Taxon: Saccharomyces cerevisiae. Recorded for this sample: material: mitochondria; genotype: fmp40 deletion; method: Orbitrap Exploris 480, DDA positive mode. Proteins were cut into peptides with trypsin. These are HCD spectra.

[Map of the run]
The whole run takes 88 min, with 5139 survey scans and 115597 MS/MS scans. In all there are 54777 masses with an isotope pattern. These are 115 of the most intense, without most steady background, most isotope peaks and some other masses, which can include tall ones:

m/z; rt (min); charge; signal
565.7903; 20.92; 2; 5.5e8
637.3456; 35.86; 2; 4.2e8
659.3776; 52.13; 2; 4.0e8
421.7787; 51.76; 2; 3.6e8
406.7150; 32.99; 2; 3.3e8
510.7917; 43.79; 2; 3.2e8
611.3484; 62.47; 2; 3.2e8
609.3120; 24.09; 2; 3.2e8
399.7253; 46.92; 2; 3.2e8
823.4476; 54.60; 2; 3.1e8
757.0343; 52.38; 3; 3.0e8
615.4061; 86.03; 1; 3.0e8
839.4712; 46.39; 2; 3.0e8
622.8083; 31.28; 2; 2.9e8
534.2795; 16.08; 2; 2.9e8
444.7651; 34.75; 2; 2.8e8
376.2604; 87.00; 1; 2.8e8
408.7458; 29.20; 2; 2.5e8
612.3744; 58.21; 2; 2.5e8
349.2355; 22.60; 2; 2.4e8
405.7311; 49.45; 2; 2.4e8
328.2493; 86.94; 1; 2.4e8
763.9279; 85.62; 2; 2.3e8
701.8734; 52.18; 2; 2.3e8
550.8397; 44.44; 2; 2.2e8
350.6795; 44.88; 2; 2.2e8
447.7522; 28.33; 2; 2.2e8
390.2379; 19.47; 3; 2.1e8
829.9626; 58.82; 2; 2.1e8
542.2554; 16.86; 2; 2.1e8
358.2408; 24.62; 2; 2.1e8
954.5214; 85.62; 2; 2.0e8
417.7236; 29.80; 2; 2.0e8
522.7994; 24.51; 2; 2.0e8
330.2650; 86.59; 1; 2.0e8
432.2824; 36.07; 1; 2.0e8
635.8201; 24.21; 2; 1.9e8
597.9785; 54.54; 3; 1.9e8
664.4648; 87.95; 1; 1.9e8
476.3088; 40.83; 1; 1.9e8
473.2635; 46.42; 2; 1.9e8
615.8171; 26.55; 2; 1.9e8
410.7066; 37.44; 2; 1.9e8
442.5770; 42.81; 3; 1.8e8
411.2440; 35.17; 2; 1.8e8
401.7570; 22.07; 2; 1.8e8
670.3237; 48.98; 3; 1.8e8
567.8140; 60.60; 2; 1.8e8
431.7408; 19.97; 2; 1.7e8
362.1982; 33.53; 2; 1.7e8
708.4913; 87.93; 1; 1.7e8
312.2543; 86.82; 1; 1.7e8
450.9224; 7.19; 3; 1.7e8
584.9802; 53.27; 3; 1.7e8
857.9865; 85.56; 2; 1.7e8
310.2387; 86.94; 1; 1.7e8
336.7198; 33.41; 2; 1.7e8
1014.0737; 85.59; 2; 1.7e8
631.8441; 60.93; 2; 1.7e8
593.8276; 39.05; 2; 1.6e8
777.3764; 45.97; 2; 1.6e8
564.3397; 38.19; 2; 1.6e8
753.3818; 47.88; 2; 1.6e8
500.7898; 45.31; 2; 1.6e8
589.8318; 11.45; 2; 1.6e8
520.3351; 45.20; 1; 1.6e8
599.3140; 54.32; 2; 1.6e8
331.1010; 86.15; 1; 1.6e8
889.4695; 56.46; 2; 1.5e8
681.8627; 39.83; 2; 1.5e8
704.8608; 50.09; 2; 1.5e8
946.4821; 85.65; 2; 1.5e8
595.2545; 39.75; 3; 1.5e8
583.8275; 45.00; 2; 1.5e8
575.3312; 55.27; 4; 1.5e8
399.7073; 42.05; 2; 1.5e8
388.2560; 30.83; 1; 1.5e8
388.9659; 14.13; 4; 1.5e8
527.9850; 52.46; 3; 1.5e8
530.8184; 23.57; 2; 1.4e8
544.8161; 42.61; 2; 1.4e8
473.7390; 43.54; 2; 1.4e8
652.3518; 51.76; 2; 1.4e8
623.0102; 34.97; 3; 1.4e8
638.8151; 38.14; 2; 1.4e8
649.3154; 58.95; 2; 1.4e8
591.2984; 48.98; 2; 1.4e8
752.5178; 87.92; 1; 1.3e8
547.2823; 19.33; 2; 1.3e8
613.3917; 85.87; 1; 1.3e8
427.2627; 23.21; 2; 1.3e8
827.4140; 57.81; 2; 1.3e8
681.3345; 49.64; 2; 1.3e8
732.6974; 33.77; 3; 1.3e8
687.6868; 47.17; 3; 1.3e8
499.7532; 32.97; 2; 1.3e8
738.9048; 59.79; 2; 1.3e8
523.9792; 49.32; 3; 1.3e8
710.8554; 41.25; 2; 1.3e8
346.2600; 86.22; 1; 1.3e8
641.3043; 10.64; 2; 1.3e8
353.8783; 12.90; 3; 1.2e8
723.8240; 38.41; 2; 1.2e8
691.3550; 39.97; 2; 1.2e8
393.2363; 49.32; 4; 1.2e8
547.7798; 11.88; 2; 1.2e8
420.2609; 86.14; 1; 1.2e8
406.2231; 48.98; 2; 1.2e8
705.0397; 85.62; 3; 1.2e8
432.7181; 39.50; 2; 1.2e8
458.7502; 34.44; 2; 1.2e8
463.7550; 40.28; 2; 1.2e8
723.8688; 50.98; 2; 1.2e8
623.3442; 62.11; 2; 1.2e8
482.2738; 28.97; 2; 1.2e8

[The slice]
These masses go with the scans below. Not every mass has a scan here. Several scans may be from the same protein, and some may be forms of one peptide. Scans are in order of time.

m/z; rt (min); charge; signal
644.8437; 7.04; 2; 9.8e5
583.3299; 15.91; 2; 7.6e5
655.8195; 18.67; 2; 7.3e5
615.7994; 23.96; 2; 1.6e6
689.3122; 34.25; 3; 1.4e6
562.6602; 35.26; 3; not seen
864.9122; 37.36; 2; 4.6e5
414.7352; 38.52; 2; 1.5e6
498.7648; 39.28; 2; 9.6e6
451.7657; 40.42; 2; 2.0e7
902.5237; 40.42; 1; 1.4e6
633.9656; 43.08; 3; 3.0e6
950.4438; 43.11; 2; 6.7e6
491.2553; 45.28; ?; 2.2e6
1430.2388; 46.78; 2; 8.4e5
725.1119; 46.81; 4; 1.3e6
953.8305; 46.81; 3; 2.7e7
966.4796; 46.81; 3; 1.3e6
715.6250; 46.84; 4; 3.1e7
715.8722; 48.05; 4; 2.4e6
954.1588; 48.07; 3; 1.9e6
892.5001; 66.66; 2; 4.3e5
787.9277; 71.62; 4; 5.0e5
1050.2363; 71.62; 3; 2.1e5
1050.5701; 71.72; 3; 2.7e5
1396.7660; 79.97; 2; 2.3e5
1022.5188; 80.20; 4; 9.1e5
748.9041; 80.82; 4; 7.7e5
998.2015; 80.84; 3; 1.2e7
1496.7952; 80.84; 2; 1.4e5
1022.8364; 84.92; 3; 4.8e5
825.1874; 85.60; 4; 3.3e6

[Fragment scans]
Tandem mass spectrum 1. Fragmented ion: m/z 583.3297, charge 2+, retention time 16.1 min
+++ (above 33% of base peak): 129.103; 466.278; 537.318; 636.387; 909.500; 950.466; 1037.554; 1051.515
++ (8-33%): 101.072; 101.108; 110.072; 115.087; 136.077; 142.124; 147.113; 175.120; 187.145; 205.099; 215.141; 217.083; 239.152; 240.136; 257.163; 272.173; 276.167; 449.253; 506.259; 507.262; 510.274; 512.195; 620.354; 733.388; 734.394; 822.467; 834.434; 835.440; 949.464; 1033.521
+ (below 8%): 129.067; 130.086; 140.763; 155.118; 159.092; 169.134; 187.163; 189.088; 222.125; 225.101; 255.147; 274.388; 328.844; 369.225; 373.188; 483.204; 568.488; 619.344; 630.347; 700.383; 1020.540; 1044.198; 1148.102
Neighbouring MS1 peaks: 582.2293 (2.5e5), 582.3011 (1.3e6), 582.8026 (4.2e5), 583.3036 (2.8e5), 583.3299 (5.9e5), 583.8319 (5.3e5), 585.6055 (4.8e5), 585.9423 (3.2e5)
Marked peaks: [(175.12, "y1 +R"), (272.17, "y2 +P"), (369.23, "y3 +P"), (466.28, "y4 +P"), (537.32, "y5 +A"), (636.39, "y6 +V"), (822.47, "y7 +W"), (909.50, "y8 +S"), (1037.55, "y9 +Q"), (257.16, "b2 +KQ"), (700.38, "b6"), (255.15, "y2-NH3"), (449.25, "y4-NH3"), (1020.54, "y9-NH3"), (510.27, "y9-H2O++"), (239.15, "b2-H2O"), (240.14, "b2-NH3"), (101.11, "a1"), (373.19, "internal-SWV"), (101.07, "imm Q"), (159.09, "imm W")]
Match: KQSWVAPPPR 99%
From: Dihydroxy-acid dehydratase, mitochondrial (ILV3, P39522)
Probable second peptide in the scan: ITDTNITETR, charge 2, m/z 582.30; its peaks: b2 215.14, y2 276.17, y4 506.26, y5 619.34, y6 733.39, y7 834.43, y8 949.46

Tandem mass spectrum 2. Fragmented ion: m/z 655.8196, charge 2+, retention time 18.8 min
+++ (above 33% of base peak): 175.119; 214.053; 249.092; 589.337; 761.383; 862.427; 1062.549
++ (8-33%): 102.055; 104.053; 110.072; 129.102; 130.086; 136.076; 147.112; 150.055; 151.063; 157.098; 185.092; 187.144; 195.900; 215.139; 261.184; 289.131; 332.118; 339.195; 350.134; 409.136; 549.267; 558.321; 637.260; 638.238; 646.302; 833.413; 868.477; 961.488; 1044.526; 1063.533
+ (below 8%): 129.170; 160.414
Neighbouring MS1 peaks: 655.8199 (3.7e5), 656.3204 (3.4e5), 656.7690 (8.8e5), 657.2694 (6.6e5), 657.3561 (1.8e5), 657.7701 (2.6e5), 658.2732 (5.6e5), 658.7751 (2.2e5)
Marked peaks: [(175.12, "y1 +R"), (589.34, "y5"), (761.38, "y7 +GD"), (862.43, "y8 +T"), (961.49, "y9 +V"), (1062.55, "y10 +T"), (249.09, "b2 +TM(+15.99)"), (350.13, "b3 +T"), (1044.53, "y10-H2O"), (185.09, "b2-CH4SO"), (187.14, "internal-TL-CO"), (215.14, "internal-TL"), (102.06, "imm E"), (104.05, "imm M")]
Match: TM(+15.99)TVTGDTLAER 99%
From: Dihydroxy-acid dehydratase, mitochondrial (ILV3, P39522)

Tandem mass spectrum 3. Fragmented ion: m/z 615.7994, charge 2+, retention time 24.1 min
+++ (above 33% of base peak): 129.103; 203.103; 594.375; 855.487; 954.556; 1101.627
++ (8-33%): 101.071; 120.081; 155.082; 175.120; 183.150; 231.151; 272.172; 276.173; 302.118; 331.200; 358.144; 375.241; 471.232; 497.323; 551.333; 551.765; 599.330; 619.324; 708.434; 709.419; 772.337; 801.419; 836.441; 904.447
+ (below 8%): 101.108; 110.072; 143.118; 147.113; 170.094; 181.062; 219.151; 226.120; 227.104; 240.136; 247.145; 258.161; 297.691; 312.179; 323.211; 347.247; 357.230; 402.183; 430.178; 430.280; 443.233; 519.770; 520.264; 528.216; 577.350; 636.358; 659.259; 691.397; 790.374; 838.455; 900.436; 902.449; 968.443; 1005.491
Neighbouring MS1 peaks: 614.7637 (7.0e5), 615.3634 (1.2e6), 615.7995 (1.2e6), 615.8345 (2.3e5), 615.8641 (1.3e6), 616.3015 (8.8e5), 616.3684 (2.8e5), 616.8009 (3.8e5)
Marked peaks: [(203.10, "y2 +PS"), (331.20, "y3 +K"), (801.42, "y7"), (1005.49, "y9 +GM(+15.99)"), (551.77, "y10++ +P"), (226.12, "b3 +GAP"), (430.18, "b5 +GM(+15.99)"), (519.77, "y10-CH4SO++"), (101.07, "a2"), (402.18, "a5"), (101.11, "imm K")]
Match: GAPGM(+15.99)PEMLKPS 60%
From: Dihydroxy-acid dehydratase, mitochondrial (ILV3, P39522), if the peptide is right

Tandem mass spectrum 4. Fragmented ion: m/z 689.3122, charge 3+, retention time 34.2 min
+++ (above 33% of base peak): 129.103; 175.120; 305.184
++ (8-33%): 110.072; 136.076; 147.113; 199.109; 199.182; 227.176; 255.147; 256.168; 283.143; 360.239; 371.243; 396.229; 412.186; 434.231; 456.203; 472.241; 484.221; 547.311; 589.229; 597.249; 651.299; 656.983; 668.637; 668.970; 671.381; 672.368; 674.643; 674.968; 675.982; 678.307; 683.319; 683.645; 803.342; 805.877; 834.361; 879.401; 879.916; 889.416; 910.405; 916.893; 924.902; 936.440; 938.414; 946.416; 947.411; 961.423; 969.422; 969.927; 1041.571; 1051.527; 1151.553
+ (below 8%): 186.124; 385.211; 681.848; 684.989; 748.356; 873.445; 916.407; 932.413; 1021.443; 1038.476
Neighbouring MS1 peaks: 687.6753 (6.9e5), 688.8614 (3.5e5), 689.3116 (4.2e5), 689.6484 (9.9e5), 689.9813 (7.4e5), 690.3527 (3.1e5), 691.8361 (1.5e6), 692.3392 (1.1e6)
Marked peaks: [(175.12, "y1 +R"), (873.45, "y8"), (834.36, "y14++"), (969.42, "y17++ +GNV"), (186.12, "b2 +KG"), (597.25, "b10++"), (946.42, "b17++"), (484.22, "y4-NH3"), (932.41, "y16-NH3++"), (283.14, "b3-NH3"), (683.32, "parent-H2O+++"), (683.65, "parent-NH3+++"), (136.08, "imm Y"), (969.93, "y17++ iso1")]
Match: KGNVTYYEAEATSINPDR, carrying a calcium ion in place of two protons (+37.947 Da) at an undetermined site 30%
From: Rotenone-insensitive NADH-ubiquinone oxidoreductase, mitochondrial (NDI1, P32340), if the peptide is right

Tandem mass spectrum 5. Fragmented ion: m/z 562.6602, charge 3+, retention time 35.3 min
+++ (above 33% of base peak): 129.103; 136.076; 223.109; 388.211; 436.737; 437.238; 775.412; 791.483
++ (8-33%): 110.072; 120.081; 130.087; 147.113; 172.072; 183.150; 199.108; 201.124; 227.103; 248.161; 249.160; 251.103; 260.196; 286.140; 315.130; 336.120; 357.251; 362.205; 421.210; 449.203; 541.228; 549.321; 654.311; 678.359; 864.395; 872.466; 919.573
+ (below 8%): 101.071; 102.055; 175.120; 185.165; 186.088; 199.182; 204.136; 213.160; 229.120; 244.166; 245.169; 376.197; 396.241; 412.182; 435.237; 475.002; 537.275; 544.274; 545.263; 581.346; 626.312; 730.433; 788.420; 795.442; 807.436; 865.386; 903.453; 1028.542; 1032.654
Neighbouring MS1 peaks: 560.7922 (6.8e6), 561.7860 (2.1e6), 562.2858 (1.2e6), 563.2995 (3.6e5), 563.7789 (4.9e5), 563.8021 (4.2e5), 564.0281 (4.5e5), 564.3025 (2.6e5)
Marked peaks: [(147.11, "y1 +K"), (260.20, "y2 +I"), (357.25, "y3 +P"), (581.35, "y5 +SH"), (791.48, "y7 +PL"), (396.24, "y7++"), (919.57, "y8 +K"), (1032.65, "y9 +I"), (730.43, "y13++"), (227.10, "b2 +PE"), (412.18, "b4 +GQ"), (541.23, "b5 +E"), (654.31, "b6 +I"), (129.10, "y1-H2O"), (130.09, "y1-NH3"), (199.11, "a2"), (626.31, "a6"), (315.13, "internal-EGQ"), (435.24, "internal-PLSH"), (101.07, "imm Q"), (102.06, "imm E"), (110.07, "imm H")]
Match: PEGQEIIKPLSHPIK 99%
From: Dihydroxy-acid dehydratase, mitochondrial (ILV3, P39522)

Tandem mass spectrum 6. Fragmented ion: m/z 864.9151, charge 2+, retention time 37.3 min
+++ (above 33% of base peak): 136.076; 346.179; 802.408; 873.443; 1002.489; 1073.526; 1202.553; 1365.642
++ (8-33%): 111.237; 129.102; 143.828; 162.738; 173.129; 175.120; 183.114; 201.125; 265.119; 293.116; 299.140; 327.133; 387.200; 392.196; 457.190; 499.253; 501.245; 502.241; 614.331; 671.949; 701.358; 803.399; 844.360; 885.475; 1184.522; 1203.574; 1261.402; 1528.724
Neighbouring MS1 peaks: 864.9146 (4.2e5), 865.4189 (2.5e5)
Marked peaks: [(175.12, "y1 +R"), (387.20, "y3 +PD"), (501.25, "y4 +N"), (614.33, "y5 +I"), (701.36, "y6 +S"), (802.41, "y7 +T"), (873.44, "y8 +A"), (1002.49, "y9 +E"), (1073.53, "y10 +A"), (1202.55, "y11 +E"), (1365.64, "y12 +Y"), (201.13, "b2 +VT"), (183.11, "b2-H2O"), (346.18, "b3-H2O"), (173.13, "a2"), (265.12, "internal-TY"), (293.12, "internal-YE"), (299.14, "internal-YY-CO"), (327.13, "internal-YY"), (136.08, "imm Y")]
Match: VTYYEAEATSINPDR 99%
From: Rotenone-insensitive NADH-ubiquinone oxidoreductase, mitochondrial (NDI1, P32340)

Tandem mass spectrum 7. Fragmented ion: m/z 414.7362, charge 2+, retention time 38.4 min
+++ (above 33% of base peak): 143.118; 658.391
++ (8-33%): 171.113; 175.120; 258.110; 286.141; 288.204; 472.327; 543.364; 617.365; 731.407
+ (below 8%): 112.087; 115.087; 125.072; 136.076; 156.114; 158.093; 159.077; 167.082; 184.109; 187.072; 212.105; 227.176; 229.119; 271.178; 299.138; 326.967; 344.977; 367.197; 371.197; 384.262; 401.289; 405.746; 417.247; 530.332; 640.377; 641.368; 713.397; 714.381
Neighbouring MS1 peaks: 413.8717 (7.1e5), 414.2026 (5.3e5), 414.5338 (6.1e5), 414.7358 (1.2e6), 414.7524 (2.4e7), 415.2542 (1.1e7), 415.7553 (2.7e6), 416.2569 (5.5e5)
Marked peaks: [(175.12, "y1 +R"), (288.20, "y2 +I"), (417.25, "y3 +E"), (530.33, "y4 +L"), (617.37, "y5 +S"), (731.41, "y6 +N"), (212.11, "b2 +PN"), (299.14, "b3 +S"), (158.09, "y1-NH3"), (271.18, "y2-NH3"), (713.40, "y6-H2O"), (714.38, "y6-NH3"), (184.11, "a2"), (112.09, "imm R-NH3")]
Match: PNSLEIR 99%
From: Rotenone-insensitive NADH-ubiquinone oxidoreductase, mitochondrial (NDI1, P32340)

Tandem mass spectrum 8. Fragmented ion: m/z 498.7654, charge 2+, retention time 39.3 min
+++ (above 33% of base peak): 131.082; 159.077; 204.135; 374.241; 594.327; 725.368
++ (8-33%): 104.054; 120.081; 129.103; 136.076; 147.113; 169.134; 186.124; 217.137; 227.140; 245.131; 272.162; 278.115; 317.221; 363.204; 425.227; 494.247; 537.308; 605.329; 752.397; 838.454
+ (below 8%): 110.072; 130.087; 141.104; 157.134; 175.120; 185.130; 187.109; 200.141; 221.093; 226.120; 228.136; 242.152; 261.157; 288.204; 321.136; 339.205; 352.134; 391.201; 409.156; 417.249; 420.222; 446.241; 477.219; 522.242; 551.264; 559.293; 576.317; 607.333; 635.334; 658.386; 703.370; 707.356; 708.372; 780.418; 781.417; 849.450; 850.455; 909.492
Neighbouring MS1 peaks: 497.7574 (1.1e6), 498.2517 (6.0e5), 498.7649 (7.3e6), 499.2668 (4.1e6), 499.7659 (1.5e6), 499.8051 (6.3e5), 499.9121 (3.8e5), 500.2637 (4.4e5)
Marked peaks: [(147.11, "y1 +K"), (204.14, "y2 +G"), (317.22, "y3 +L"), (374.24, "y4 +G"), (537.31, "y5 +Y"), (594.33, "y6 +G"), (725.37, "y7 +M"), (838.45, "y8 +L"), (909.49, "y9 +A"), (159.08, "b2 +SA"), (272.16, "b3 +L"), (129.10, "y1-H2O"), (130.09, "y1-NH3"), (186.12, "y2-H2O"), (187.11, "y2-NH3"), (131.08, "a2"), (157.13, "internal-AL-CO"), (185.13, "internal-AL"), (217.14, "internal-LM-CO"), (221.09, "internal-GY"), (228.14, "internal-GLG"), (245.13, "internal-LM"), (278.12, "internal-GYG"), (352.13, "internal-MGY"), (391.20, "internal-GYGL"), (409.16, "internal-MGYG"), (104.05, "imm M"), (136.08, "imm Y")]
Match: SALMGYGLGK 99%
From: Dihydroxy-acid dehydratase, mitochondrial (ILV3, P39522)

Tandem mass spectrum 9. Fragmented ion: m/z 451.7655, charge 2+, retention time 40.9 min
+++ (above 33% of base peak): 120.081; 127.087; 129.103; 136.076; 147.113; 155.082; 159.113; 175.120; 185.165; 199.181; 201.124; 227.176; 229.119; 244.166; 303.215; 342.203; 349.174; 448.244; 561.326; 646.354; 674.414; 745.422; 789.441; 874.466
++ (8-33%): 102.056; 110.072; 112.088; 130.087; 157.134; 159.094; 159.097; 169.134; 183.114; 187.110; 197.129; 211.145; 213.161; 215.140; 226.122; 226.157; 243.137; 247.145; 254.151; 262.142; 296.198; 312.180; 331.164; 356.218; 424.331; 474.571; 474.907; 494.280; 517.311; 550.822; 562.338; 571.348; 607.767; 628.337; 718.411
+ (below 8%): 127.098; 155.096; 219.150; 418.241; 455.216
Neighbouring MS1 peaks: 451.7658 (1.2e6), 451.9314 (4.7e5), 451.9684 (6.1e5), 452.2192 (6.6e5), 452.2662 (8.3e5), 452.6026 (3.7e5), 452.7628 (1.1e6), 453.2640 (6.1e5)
Marked peaks: [(147.11, "y1 +K"), (262.14, "y2 +D"), (349.17, "y3 +S"), (448.24, "y4 +V"), (561.33, "y5 +L"), (674.41, "y6 +L"), (789.44, "y7 +D"), (229.12, "b2 +ID"), (342.20, "b3 +L"), (129.10, "y1-H2O"), (130.09, "y1-NH3"), (331.16, "y3-H2O"), (201.12, "a2")]
Match: IDLLVSDK 99%
From: Dihydroxy-acid dehydratase, mitochondrial (ILV3, P39522)

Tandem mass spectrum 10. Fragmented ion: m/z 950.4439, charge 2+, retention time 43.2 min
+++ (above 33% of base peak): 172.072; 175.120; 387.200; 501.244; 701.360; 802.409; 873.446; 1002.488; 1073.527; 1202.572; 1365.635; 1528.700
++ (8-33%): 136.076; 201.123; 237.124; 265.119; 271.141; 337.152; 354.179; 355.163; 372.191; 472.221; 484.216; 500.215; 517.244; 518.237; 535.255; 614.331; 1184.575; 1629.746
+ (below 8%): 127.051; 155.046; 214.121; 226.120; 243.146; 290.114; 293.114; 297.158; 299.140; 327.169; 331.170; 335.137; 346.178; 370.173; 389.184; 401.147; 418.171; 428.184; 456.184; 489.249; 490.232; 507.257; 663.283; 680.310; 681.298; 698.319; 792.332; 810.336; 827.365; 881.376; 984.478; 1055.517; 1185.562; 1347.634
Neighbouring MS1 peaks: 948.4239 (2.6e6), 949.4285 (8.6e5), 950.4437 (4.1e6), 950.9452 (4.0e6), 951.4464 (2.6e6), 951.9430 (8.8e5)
Against scan 6, this peptide measures about 171.06 Da heavier. Recurring here: scan 6's y5, y6, y7, y8, y9, y10, y11 and y12. Shifted by that mass: scan 6's b2 to 372.19 (b4 here).
Marked peaks: [(175.12, "y1 +R"), (387.20, "y3 +PD"), (501.24, "y4 +N"), (614.33, "y5 +I"), (701.36, "y6 +S"), (802.41, "y7 +T"), (873.45, "y8 +A"), (1002.49, "y9 +E"), (1073.53, "y10 +A"), (1202.57, "y11 +E"), (1365.64, "y12 +Y"), (1528.70, "y13 +Y"), (1629.75, "y14 +T"), (172.07, "b2 +GN"), (271.14, "b3 +V"), (372.19, "b4 +T"), (535.26, "b5 +Y"), (698.32, "b6 +Y"), (827.37, "b7 +E"), (370.17, "y3-NH3"), (484.22, "y4-NH3"), (984.48, "y9-H2O"), (1055.52, "y10-H2O"), (1347.63, "y12-H2O"), (155.05, "b2-NH3"), (354.18, "b4-H2O"), (355.16, "b4-NH3"), (517.24, "b5-H2O"), (680.31, "b6-H2O"), (681.30, "b6-NH3"), (810.34, "b7-NH3"), (881.38, "b8-NH3"), (243.15, "a3"), (507.26, "a5"), (201.12, "internal-VT"), (214.12, "internal-NV"), (237.12, "internal-TY-CO"), (265.12, "internal-TY"), (293.11, "internal-YE"), (428.18, "internal-TYY"), (136.08, "imm Y")]
Match: GNVTYYEAEATSINPDR 99%
From: Rotenone-insensitive NADH-ubiquinone oxidoreductase, mitochondrial (NDI1, P32340)

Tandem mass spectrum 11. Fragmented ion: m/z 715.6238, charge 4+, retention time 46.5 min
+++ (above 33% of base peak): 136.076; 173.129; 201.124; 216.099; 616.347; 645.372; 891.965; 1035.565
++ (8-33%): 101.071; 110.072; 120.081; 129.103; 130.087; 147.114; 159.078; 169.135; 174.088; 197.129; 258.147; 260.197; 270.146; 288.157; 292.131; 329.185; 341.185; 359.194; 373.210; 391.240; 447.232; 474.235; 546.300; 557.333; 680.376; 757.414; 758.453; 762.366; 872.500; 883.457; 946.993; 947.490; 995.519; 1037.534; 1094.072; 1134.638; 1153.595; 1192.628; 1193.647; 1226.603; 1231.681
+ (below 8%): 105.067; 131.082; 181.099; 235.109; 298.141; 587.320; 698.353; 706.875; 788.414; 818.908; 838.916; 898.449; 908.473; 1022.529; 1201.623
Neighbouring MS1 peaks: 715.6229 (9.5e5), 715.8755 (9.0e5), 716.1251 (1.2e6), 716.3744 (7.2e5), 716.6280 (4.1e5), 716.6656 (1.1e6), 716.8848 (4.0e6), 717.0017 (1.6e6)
Marked peaks: [(147.11, "y1 +K"), (260.20, "y2 +I"), (557.33, "y5 +PAE"), (757.41, "y7 +AE"), (1022.53, "y9 +HQ"), (1192.63, "y11 +GL"), (891.97, "y16++"), (1037.53, "y18++ +YQ"), (1094.07, "y19++ +L"), (1201.62, "y21++ +SQ"), (201.12, "b2 +SL"), (288.16, "b3 +S"), (359.19, "b4 +A"), (129.10, "y1-H2O"), (130.09, "y1-NH3"), (883.46, "y16-NH3++"), (946.99, "y17-H2O++"), (947.49, "y17-NH3++"), (270.15, "b3-H2O"), (341.19, "b4-H2O"), (173.13, "a2"), (131.08, "internal-SA-CO"), (159.08, "internal-SA"), (216.10, "internal-SQ"), (258.15, "internal-SAV"), (292.13, "internal-YQ"), (298.14, "internal-AEP"), (329.19, "internal-SQL"), (101.07, "imm Q"), (110.07, "imm H"), (136.08, "imm Y")]
Match: SLSAVSQLYQPENHLGLHQAEPAEIK 99%
From: Rotenone-insensitive NADH-ubiquinone oxidoreductase, mitochondrial (NDI1, P32340)

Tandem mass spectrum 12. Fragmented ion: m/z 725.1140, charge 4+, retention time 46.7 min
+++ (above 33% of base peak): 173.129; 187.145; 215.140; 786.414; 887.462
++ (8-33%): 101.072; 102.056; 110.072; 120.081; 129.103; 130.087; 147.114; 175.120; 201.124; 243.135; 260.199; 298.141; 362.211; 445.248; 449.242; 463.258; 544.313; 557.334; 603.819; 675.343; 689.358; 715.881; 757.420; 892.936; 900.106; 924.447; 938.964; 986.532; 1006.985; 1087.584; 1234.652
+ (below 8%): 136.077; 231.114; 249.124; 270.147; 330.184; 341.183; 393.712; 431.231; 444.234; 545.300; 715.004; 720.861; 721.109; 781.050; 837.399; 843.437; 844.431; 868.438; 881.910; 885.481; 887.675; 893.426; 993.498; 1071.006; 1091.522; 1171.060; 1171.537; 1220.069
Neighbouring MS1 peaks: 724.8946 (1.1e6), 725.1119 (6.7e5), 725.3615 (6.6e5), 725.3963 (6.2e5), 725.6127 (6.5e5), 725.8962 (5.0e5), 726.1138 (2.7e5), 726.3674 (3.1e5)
Marked peaks: [(147.11, "y1 +K"), (260.20, "y2 +I"), (557.33, "y5 +PAE"), (757.42, "y7 +AE"), (885.48, "y8 +Q"), (201.12, "b2 +SL"), (545.30, "b6"), (881.91, "b16++"), (1006.99, "b18++ +LH"), (1071.01, "b19++ +Q"), (1171.06, "b21++ +AE"), (781.05, "b21+++"), (129.10, "y1-H2O"), (130.09, "y1-NH3"), (868.44, "y8-NH3"), (270.15, "b3-H2O"), (341.18, "b4-H2O"), (173.13, "a2"), (720.86, "parent-NH3++++"), (298.14, "internal-AEP"), (101.07, "imm Q"), (102.06, "imm E"), (110.07, "imm H"), (136.08, "imm Y"), (721.11, "parent-NH3++++ iso1")]
Match: SLSAVSQLYQPENHLGLHQAEPAEIK plus a potassium ion in place of a proton (+37.956 Da), site not determined 40%
From: Rotenone-insensitive NADH-ubiquinone oxidoreductase, mitochondrial (NDI1, P32340), if the peptide is right

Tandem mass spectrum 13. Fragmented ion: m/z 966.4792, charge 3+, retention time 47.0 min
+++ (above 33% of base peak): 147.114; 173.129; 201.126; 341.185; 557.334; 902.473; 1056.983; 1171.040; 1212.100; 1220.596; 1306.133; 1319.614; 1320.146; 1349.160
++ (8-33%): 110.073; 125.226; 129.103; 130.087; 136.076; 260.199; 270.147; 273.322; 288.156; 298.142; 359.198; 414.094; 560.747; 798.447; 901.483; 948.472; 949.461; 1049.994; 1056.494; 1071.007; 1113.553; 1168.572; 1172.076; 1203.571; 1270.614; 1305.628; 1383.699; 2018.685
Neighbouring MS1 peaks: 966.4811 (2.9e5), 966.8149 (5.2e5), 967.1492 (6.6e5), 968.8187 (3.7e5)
Marked peaks: [(147.11, "y1 +K"), (260.20, "y2 +I"), (557.33, "y5 +PAE"), (1056.49, "y18++"), (1220.60, "y21++ +SQL"), (1305.63, "y23++ +AV"), (1349.16, "y24++ +S"), (201.13, "b2 +SL"), (288.16, "b3 +S"), (359.20, "b4 +A"), (1071.01, "b19++"), (1171.04, "b21++ +AE"), (1319.61, "b24++ +PAE"), (129.10, "y1-H2O"), (130.09, "y1-NH3"), (1168.57, "y20-NH3++"), (1212.10, "y21-NH3++"), (270.15, "b3-H2O"), (341.19, "b4-H2O"), (173.13, "a2"), (298.14, "internal-AEP"), (110.07, "imm H"), (136.08, "imm Y"), (1306.13, "y23++ iso1")]
Match: SLSAVSQLYQPENHLGLHQAEPAEIK and a calcium ion in place of two protons (+37.947 Da), position not fixed by the fragments 40%
From: Rotenone-insensitive NADH-ubiquinone oxidoreductase, mitochondrial (NDI1, P32340), if the peptide is right

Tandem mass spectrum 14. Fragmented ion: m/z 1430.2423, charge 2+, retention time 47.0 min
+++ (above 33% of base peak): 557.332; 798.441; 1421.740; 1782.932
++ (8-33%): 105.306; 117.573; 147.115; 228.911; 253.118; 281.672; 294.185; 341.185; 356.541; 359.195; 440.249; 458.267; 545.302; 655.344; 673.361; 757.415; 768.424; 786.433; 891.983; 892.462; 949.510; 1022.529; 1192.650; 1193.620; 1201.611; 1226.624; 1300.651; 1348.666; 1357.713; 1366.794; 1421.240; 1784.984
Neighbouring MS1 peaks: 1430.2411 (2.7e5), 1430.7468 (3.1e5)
Same neutral mass as scan 11, in a different charge state and at about the same time. Shared peaks include that scan's b4, y1, y5, y7, y9, y11, y16++ and y21++.
Marked peaks: [(147.12, "y1 +K"), (557.33, "y5"), (757.42, "y7 +AE"), (1022.53, "y9 +HQ"), (1192.65, "y11 +GL"), (1782.93, "y16"), (891.98, "y16++"), (1201.61, "y21++"), (359.20, "b4"), (458.27, "b5 +V"), (545.30, "b6 +S"), (673.36, "b7 +Q"), (786.43, "b8 +L"), (949.51, "b9 +Y"), (1300.65, "b24++"), (341.19, "b4-H2O"), (440.25, "b5-H2O"), (655.34, "b7-H2O"), (768.42, "b8-H2O"), (1348.67, "b25-NH3++"), (1421.24, "parent-H2O++"), (1421.74, "parent-NH3++")]
Match: SLSAVSQLYQPENHLGLHQAEPAEIK 99%
From: Rotenone-insensitive NADH-ubiquinone oxidoreductase, mitochondrial (NDI1, P32340)

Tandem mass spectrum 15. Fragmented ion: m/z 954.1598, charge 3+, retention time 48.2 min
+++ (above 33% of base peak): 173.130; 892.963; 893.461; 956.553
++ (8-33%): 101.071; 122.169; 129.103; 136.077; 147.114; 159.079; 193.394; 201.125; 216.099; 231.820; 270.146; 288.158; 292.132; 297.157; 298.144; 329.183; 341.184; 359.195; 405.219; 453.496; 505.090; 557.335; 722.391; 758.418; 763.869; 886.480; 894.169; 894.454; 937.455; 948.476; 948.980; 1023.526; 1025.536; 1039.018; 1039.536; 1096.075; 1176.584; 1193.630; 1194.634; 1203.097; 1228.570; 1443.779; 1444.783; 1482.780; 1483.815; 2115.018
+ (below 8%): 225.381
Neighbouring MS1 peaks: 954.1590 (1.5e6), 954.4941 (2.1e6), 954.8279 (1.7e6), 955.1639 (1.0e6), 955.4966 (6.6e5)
Compared with scan 14, this peptide measures about 0.99 Da heavier. Recurring here: scan 14's b4, y1 and y5. Shifted by that mass: scan 14's y9 to 1023.53, y11 to 1193.63.
Marked peaks: [(147.11, "y1 +K"), (557.34, "y5"), (1023.53, "y9"), (1193.63, "y11 +GL"), (1443.78, "y13 +HL"), (722.39, "y13++"), (201.13, "b2 +SL"), (288.16, "b3 +S"), (359.20, "b4 +A"), (129.10, "y1-H2O"), (270.15, "b3-H2O"), (341.18, "b4-H2O"), (173.13, "a2"), (948.48, "parent-NH3+++"), (298.14, "internal-AEP"), (329.18, "internal-SQL"), (405.22, "internal-QLY"), (101.07, "imm Q"), (136.08, "imm Y"), (1194.63, "y11 iso1"), (1444.78, "y13 iso1")]
Match: SLSAVSQLYQPENHLGLHQ(+0.98)AEPAEIK 85%
From: Rotenone-insensitive NADH-ubiquinone oxidoreductase, mitochondrial (NDI1, P32340)

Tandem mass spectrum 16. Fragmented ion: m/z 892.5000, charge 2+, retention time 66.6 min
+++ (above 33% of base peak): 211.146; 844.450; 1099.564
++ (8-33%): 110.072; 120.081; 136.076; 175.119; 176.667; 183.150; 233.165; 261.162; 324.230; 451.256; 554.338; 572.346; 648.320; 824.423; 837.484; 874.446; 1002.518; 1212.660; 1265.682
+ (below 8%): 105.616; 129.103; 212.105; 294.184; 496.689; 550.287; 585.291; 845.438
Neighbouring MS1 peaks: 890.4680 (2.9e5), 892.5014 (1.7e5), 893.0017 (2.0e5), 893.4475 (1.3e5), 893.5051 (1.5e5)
Marked peaks: [(648.32, "y6"), (844.45, "y8 +PV"), (1002.52, "y10 +SA"), (1099.56, "y11 +P"), (550.29, "y11++"), (1212.66, "y12 +L"), (261.16, "b2 +LF"), (572.35, "b5 +TPL"), (129.10, "y1-H2O"), (554.34, "b5-H2O"), (233.17, "a2"), (183.15, "internal-PL-CO"), (211.15, "internal-PL"), (324.23, "internal-PLL"), (120.08, "imm F")]
Match: LFTPLLPSAPVGTVDEK 90%
From: Rotenone-insensitive NADH-ubiquinone oxidoreductase, mitochondrial (NDI1, P32340)

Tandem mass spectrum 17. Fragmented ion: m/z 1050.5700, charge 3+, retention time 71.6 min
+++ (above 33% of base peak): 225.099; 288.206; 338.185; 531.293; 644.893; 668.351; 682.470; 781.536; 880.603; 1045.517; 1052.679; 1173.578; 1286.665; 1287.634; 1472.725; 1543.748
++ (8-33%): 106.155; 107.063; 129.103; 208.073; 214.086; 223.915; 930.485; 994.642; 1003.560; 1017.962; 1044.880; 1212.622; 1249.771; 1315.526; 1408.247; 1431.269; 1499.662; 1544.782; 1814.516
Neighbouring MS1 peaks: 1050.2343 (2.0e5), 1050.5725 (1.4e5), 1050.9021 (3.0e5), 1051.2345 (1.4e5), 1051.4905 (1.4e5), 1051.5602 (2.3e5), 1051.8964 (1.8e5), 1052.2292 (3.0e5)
Marked peaks: [(288.21, "y2 +LR"), (531.29, "y4 +QD"), (668.35, "y5 +H"), (930.49, "y7 +YV"), (1045.52, "y8 +D"), (1173.58, "y9 +Q"), (1286.67, "y10 +L"), (1472.73, "y12 +GE"), (1543.75, "y13 +A"), (682.47, "b6"), (781.54, "b7 +V"), (880.60, "b8 +V"), (994.64, "b10 +GG"), (1249.77, "b13 +GPT"), (1431.27, "b28++"), (644.89, "b14-H2O++")]
Match: RLLSIVVVGGGPTGVEAAGELQDYVHQDLR selected as M+1 90%
From: Rotenone-insensitive NADH-ubiquinone oxidoreductase, mitochondrial (NDI1, P32340)

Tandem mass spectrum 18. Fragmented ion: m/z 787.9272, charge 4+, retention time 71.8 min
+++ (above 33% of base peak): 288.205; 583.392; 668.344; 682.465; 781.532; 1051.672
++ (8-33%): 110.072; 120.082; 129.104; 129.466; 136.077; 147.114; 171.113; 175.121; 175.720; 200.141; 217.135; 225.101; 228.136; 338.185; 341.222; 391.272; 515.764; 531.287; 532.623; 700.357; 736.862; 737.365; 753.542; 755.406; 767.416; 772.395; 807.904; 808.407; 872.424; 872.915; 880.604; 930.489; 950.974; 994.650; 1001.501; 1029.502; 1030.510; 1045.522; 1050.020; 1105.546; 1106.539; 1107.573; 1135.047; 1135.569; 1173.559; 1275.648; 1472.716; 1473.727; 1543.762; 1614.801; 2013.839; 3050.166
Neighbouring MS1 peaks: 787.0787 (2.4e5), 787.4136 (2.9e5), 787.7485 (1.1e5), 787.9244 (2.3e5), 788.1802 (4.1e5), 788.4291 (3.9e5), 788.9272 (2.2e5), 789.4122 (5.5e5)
Marked peaks: [(175.12, "y1 +R"), (288.21, "y2 +L"), (531.29, "y4 +QD"), (668.34, "y5 +H"), (767.42, "y6 +V"), (930.49, "y7 +Y"), (1045.52, "y8 +D"), (1173.56, "y9 +Q"), (1472.72, "y12 +GEL"), (736.86, "y12++"), (1543.76, "y13 +A"), (772.40, "y13++"), (1614.80, "y14 +A"), (807.90, "y14++"), (872.42, "y15++ +E"), (1106.54, "y21++"), (1135.05, "y22++ +G"), (583.39, "b5"), (682.47, "b6 +V"), (781.53, "b7 +V"), (391.27, "b7++"), (880.60, "b8 +V"), (994.65, "b10 +GG"), (1051.67, "b11 +G"), (753.54, "a7"), (110.07, "imm H"), (136.08, "imm Y"), (737.37, "y12++ iso1"), (808.41, "y14++ iso1"), (1473.73, "y12 iso1")]
Match: RLLSIVVVGGGPTGVEAAGELQDYVHQDLR 99%
From: Rotenone-insensitive NADH-ubiquinone oxidoreductase, mitochondrial (NDI1, P32340)

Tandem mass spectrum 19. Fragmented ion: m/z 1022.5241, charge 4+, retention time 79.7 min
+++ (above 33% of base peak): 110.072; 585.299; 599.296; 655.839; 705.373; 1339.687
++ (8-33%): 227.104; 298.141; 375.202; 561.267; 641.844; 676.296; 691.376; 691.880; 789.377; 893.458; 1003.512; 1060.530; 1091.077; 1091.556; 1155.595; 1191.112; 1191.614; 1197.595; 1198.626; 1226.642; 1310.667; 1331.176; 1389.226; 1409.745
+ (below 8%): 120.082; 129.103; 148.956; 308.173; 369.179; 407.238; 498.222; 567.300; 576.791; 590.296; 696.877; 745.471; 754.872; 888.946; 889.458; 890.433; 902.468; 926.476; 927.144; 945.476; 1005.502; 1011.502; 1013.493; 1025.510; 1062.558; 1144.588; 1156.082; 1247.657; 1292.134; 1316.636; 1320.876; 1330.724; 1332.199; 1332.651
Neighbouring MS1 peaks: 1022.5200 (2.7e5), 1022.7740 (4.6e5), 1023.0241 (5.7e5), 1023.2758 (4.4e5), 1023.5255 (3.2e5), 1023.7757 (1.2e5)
Marked peaks: [(375.20, "y3 +NNK"), (561.27, "y5 +AD"), (676.30, "y6 +D"), (789.38, "y7 +I"), (902.47, "y8 +I"), (1144.59, "y10 +EI"), (1316.64, "y12 +GD"), (1062.56, "y20++"), (1091.08, "y21++ +G"), (1155.60, "y22++ +E"), (1191.11, "y23++ +A"), (1226.64, "y24++ +A"), (1339.69, "y26++ +PE"), (893.46, "y26+++"), (1389.23, "y27++ +V"), (926.48, "y27+++"), (890.43, "b9"), (1003.51, "b10 +I"), (1060.53, "b11 +G"), (1197.60, "b12 +H"), (599.30, "b12++"), (1310.67, "b13 +I"), (655.84, "b13++"), (1409.75, "b14 +V"), (705.37, "b14++"), (889.46, "b18++"), (129.10, "y1-H2O"), (1331.18, "y26-NH3++"), (590.30, "b12-H2O++"), (227.10, "internal-PE"), (298.14, "internal-PEA"), (308.17, "internal-IGH"), (369.18, "internal-PEAA"), (498.22, "internal-PEAAE"), (110.07, "imm H"), (120.08, "imm F"), (1191.61, "y23++ iso1")]
Match: FSGGSHGFLIGHIVPEAAEGGPIGLVRDGDEIIIDADNNK 90%
From: Dihydroxy-acid dehydratase, mitochondrial (ILV3, P39522)

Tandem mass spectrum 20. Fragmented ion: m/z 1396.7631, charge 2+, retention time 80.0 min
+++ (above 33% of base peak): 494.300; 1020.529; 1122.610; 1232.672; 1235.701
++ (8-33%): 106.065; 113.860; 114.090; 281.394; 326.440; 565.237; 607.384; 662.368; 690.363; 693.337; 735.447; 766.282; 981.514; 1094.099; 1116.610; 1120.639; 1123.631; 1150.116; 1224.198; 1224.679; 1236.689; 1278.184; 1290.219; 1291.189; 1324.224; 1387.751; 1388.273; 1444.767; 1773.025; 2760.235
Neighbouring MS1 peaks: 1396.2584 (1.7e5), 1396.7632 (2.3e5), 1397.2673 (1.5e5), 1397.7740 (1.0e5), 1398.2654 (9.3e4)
Marked peaks: [(494.30, "y4"), (607.38, "y5 +I"), (735.45, "y7 +GA"), (1122.61, "y11"), (1235.70, "y12 +L"), (1773.03, "y17"), (1120.64, "y21++"), (690.36, "b6"), (1020.53, "b9 +SDK"), (1444.77, "b13"), (1150.12, "b22++"), (1224.68, "y23-NH3++"), (662.37, "a6"), (1387.75, "parent-H2O++"), (1388.27, "parent-NH3++"), (693.34, "internal-PQHSDK")]
Match: VIDPQHSDKPN(+0.98)VLILGSGWGAISFLK 80%
From: Rotenone-insensitive NADH-ubiquinone oxidoreductase, mitochondrial (NDI1, P32340), if the peptide is right

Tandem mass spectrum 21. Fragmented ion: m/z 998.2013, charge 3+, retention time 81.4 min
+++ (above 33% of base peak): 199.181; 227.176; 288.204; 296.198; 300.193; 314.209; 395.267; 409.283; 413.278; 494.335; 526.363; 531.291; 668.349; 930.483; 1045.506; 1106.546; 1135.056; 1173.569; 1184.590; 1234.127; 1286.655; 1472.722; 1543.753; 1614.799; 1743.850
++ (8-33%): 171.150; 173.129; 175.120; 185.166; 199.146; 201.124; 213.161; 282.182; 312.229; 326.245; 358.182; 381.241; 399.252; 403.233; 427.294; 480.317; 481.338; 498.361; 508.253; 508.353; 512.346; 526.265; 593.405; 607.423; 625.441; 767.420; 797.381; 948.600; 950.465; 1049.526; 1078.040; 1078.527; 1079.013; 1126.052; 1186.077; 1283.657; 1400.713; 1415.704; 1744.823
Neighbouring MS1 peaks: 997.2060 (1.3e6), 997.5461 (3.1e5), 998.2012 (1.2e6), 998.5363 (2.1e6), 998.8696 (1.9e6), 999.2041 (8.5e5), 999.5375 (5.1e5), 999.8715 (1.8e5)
Compared with scan 18, the neutral mass is about 156.10 Da lighter. The peaks in common include scan 18's y7, y8, y9, y12, y13, y14, y21++ and y22++. Shifted by that mass: that scan's b5 to 427.29 (b4 here), b6 to 526.36 (b5 here), b7 to 625.44 (b6 here).
Marked peaks: [(175.12, "y1 +R"), (288.20, "y2 +L"), (403.23, "y3 +D"), (531.29, "y4 +Q"), (668.35, "y5 +H"), (767.42, "y6 +V"), (930.48, "y7 +Y"), (1045.51, "y8 +D"), (1173.57, "y9 +Q"), (1286.66, "y10 +L"), (1415.70, "y11 +E"), (1472.72, "y12 +G"), (1543.75, "y13 +A"), (1614.80, "y14 +A"), (1743.85, "y15 +E"), (950.47, "y17++ +GV"), (1049.53, "y19++ +PT"), (1078.04, "y20++ +G"), (1106.55, "y21++ +G"), (1135.06, "y22++ +G"), (1184.59, "y23++ +V"), (1234.13, "y24++ +V"), (1283.66, "y25++ +V"), (227.18, "b2 +LL"), (314.21, "b3 +S"), (427.29, "b4 +I"), (526.36, "b5 +V"), (625.44, "b6 +V"), (1126.05, "y22-H2O++"), (296.20, "b3-H2O"), (409.28, "b4-H2O"), (508.35, "b5-H2O"), (607.42, "b6-H2O"), (199.18, "a2"), (171.15, "internal-VV-CO"), (173.13, "internal-LS-CO"), (185.17, "internal-IV-CO"), (199.15, "internal-VV"), (201.12, "internal-LS"), (213.16, "internal-IV"), (282.18, "internal-SIV-H2O"), (300.19, "internal-SIV"), (312.23, "internal-IVV"), (413.28, "internal-LSIV")]
Match: LLSIVVVGGGPTGVEAAGELQDYVHQDLR 99%
From: Rotenone-insensitive NADH-ubiquinone oxidoreductase, mitochondrial (NDI1, P32340)

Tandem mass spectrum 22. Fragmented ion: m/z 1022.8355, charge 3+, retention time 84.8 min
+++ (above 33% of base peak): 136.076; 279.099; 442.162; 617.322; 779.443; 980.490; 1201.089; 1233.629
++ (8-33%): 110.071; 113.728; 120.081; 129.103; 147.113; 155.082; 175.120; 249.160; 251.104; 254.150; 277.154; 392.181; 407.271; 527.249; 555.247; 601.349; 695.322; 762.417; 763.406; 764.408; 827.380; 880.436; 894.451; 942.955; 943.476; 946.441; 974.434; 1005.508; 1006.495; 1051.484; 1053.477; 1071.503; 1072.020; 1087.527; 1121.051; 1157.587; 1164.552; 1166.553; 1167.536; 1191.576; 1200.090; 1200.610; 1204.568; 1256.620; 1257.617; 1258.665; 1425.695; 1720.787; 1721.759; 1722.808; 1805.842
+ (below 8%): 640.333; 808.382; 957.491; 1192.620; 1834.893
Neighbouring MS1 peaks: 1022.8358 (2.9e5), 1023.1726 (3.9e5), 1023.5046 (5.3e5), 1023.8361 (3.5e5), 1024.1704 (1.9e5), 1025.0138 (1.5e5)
Marked peaks: -
Match: none found

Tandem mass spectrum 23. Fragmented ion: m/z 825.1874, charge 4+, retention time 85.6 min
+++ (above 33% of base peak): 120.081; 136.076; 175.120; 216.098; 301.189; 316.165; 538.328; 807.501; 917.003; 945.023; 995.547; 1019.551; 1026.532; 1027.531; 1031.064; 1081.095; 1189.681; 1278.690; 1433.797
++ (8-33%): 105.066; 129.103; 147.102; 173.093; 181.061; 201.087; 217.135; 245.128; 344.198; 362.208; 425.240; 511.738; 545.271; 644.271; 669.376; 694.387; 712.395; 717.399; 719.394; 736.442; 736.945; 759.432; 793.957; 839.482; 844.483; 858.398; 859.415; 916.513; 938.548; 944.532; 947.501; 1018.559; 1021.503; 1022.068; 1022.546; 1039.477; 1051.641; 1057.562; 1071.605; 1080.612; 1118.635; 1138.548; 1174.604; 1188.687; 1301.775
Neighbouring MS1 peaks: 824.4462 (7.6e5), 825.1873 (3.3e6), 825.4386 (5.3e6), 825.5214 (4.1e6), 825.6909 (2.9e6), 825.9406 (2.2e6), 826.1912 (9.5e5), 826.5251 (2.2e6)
Marked peaks: [(669.38, "y7"), (839.48, "y9 +AV"), (938.55, "y10 +V"), (1051.64, "y11 +L"), (1188.69, "y12 +H"), (1301.78, "y13 +L"), (736.44, "y15++ +AV"), (793.96, "y16++ +N(+0.98)"), (844.48, "y17++ +T"), (916.51, "y19++ +GS"), (945.02, "y20++ +G"), (995.55, "y21++ +T"), (1031.06, "y22++ +A"), (1080.61, "y23++ +V"), (201.09, "b2 +EA"), (1039.48, "b9"), (1138.55, "b10 +V"), (129.10, "y1-H2O"), (1022.07, "y22-H2O++"), (1022.55, "y22-NH3++"), (1071.61, "y23-H2O++"), (644.27, "b6-H2O"), (858.40, "b8-H2O"), (173.09, "a2"), (216.10, "internal-TGG"), (362.21, "internal-YVV"), (120.08, "imm F"), (136.08, "imm Y"), (736.95, "y15++ iso1"), (1189.68, "y12 iso1")]
Match: EAFENAITYVVATGGSTN(+0.98)AVLHLVAVAHSAGVK 95%
From: Dihydroxy-acid dehydratase, mitochondrial (ILV3, P39522)

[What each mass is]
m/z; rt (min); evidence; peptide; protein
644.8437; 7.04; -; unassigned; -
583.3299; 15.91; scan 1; KQSWVAPPPR; ILV3
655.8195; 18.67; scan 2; TM(+15.99)TVTGDTLAER; ILV3
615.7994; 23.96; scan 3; GAPGM(+15.99)PEMLKPS (uncertain); ILV3, if the peptide is right
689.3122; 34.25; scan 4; KGNVTYYEAEATSINPDR with a calcium ion in place of two protons (+37.947 Da); the site is not settled (only a guess); NDI1, if the peptide is right
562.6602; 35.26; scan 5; PEGQEIIKPLSHPIK; ILV3
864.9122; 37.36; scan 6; VTYYEAEATSINPDR; NDI1
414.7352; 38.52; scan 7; PNSLEIR; NDI1
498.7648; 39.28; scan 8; SALMGYGLGK; ILV3
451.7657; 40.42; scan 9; IDLLVSDK; ILV3
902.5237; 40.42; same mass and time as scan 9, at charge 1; IDLLVSDK; ILV3
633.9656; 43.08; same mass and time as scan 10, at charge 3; GNVTYYEAEATSINPDR; NDI1
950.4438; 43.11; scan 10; GNVTYYEAEATSINPDR; NDI1
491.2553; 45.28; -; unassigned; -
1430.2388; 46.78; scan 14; SLSAVSQLYQPENHLGLHQAEPAEIK; NDI1
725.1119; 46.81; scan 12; SLSAVSQLYQPENHLGLHQAEPAEIK, carrying a potassium ion in place of a proton (+37.956 Da) at an undetermined site (only a guess); NDI1, if the peptide is right
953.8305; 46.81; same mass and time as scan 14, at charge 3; SLSAVSQLYQPENHLGLHQAEPAEIK; NDI1
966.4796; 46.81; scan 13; SLSAVSQLYQPENHLGLHQAEPAEIK + a calcium ion in place of two protons (+37.947 Da) (site open) (only a guess); NDI1, if the peptide is right
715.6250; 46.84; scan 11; SLSAVSQLYQPENHLGLHQAEPAEIK; NDI1
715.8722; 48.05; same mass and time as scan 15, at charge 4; SLSAVSQLYQPENHLGLHQ(+0.98)AEPAEIK; NDI1
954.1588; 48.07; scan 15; SLSAVSQLYQPENHLGLHQ(+0.98)AEPAEIK; NDI1
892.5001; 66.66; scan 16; LFTPLLPSAPVGTVDEK; NDI1
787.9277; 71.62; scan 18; RLLSIVVVGGGPTGVEAAGELQDYVHQDLR; NDI1
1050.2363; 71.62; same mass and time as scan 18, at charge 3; RLLSIVVVGGGPTGVEAAGELQDYVHQDLR; NDI1
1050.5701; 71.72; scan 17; RLLSIVVVGGGPTGVEAAGELQDYVHQDLR selected as M+1; NDI1
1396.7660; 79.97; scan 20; VIDPQHSDKPN(+0.98)VLILGSGWGAISFLK (uncertain); NDI1, if the peptide is right
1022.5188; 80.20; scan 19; FSGGSHGFLIGHIVPEAAEGGPIGLVRDGDEIIIDADNNK; ILV3
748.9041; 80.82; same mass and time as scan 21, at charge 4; LLSIVVVGGGPTGVEAAGELQDYVHQDLR; NDI1
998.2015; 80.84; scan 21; LLSIVVVGGGPTGVEAAGELQDYVHQDLR; NDI1
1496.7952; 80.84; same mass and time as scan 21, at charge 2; LLSIVVVGGGPTGVEAAGELQDYVHQDLR; NDI1
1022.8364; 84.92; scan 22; unassigned; -
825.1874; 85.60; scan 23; EAFENAITYVVATGGSTN(+0.98)AVLHLVAVAHSAGVK; ILV3

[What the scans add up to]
- Scans 1, 2, 5, 8, 9, 19 and 23: 7 peptides of Dihydroxy-acid dehydratase, mitochondrial (ILV3, P39522). These scans cover residues 282-314, 367-378, 386-400, 480-489, 499-546 and 552-561 of its 585 residues. Scan 3 may belong here too.
- Scans 6, 7, 10, 11, 14, 15, 16, 17, 18 and 21: 7 peptides of Rotenone-insensitive NADH-ubiquinone oxidoreductase, mitochondrial (NDI1, P32340). These scans cover residues 89-105, 120-136, 143-168, 199-205 and 227-256 of its 513 residues. Scans 4, 12, 13 and 20 may belong here too.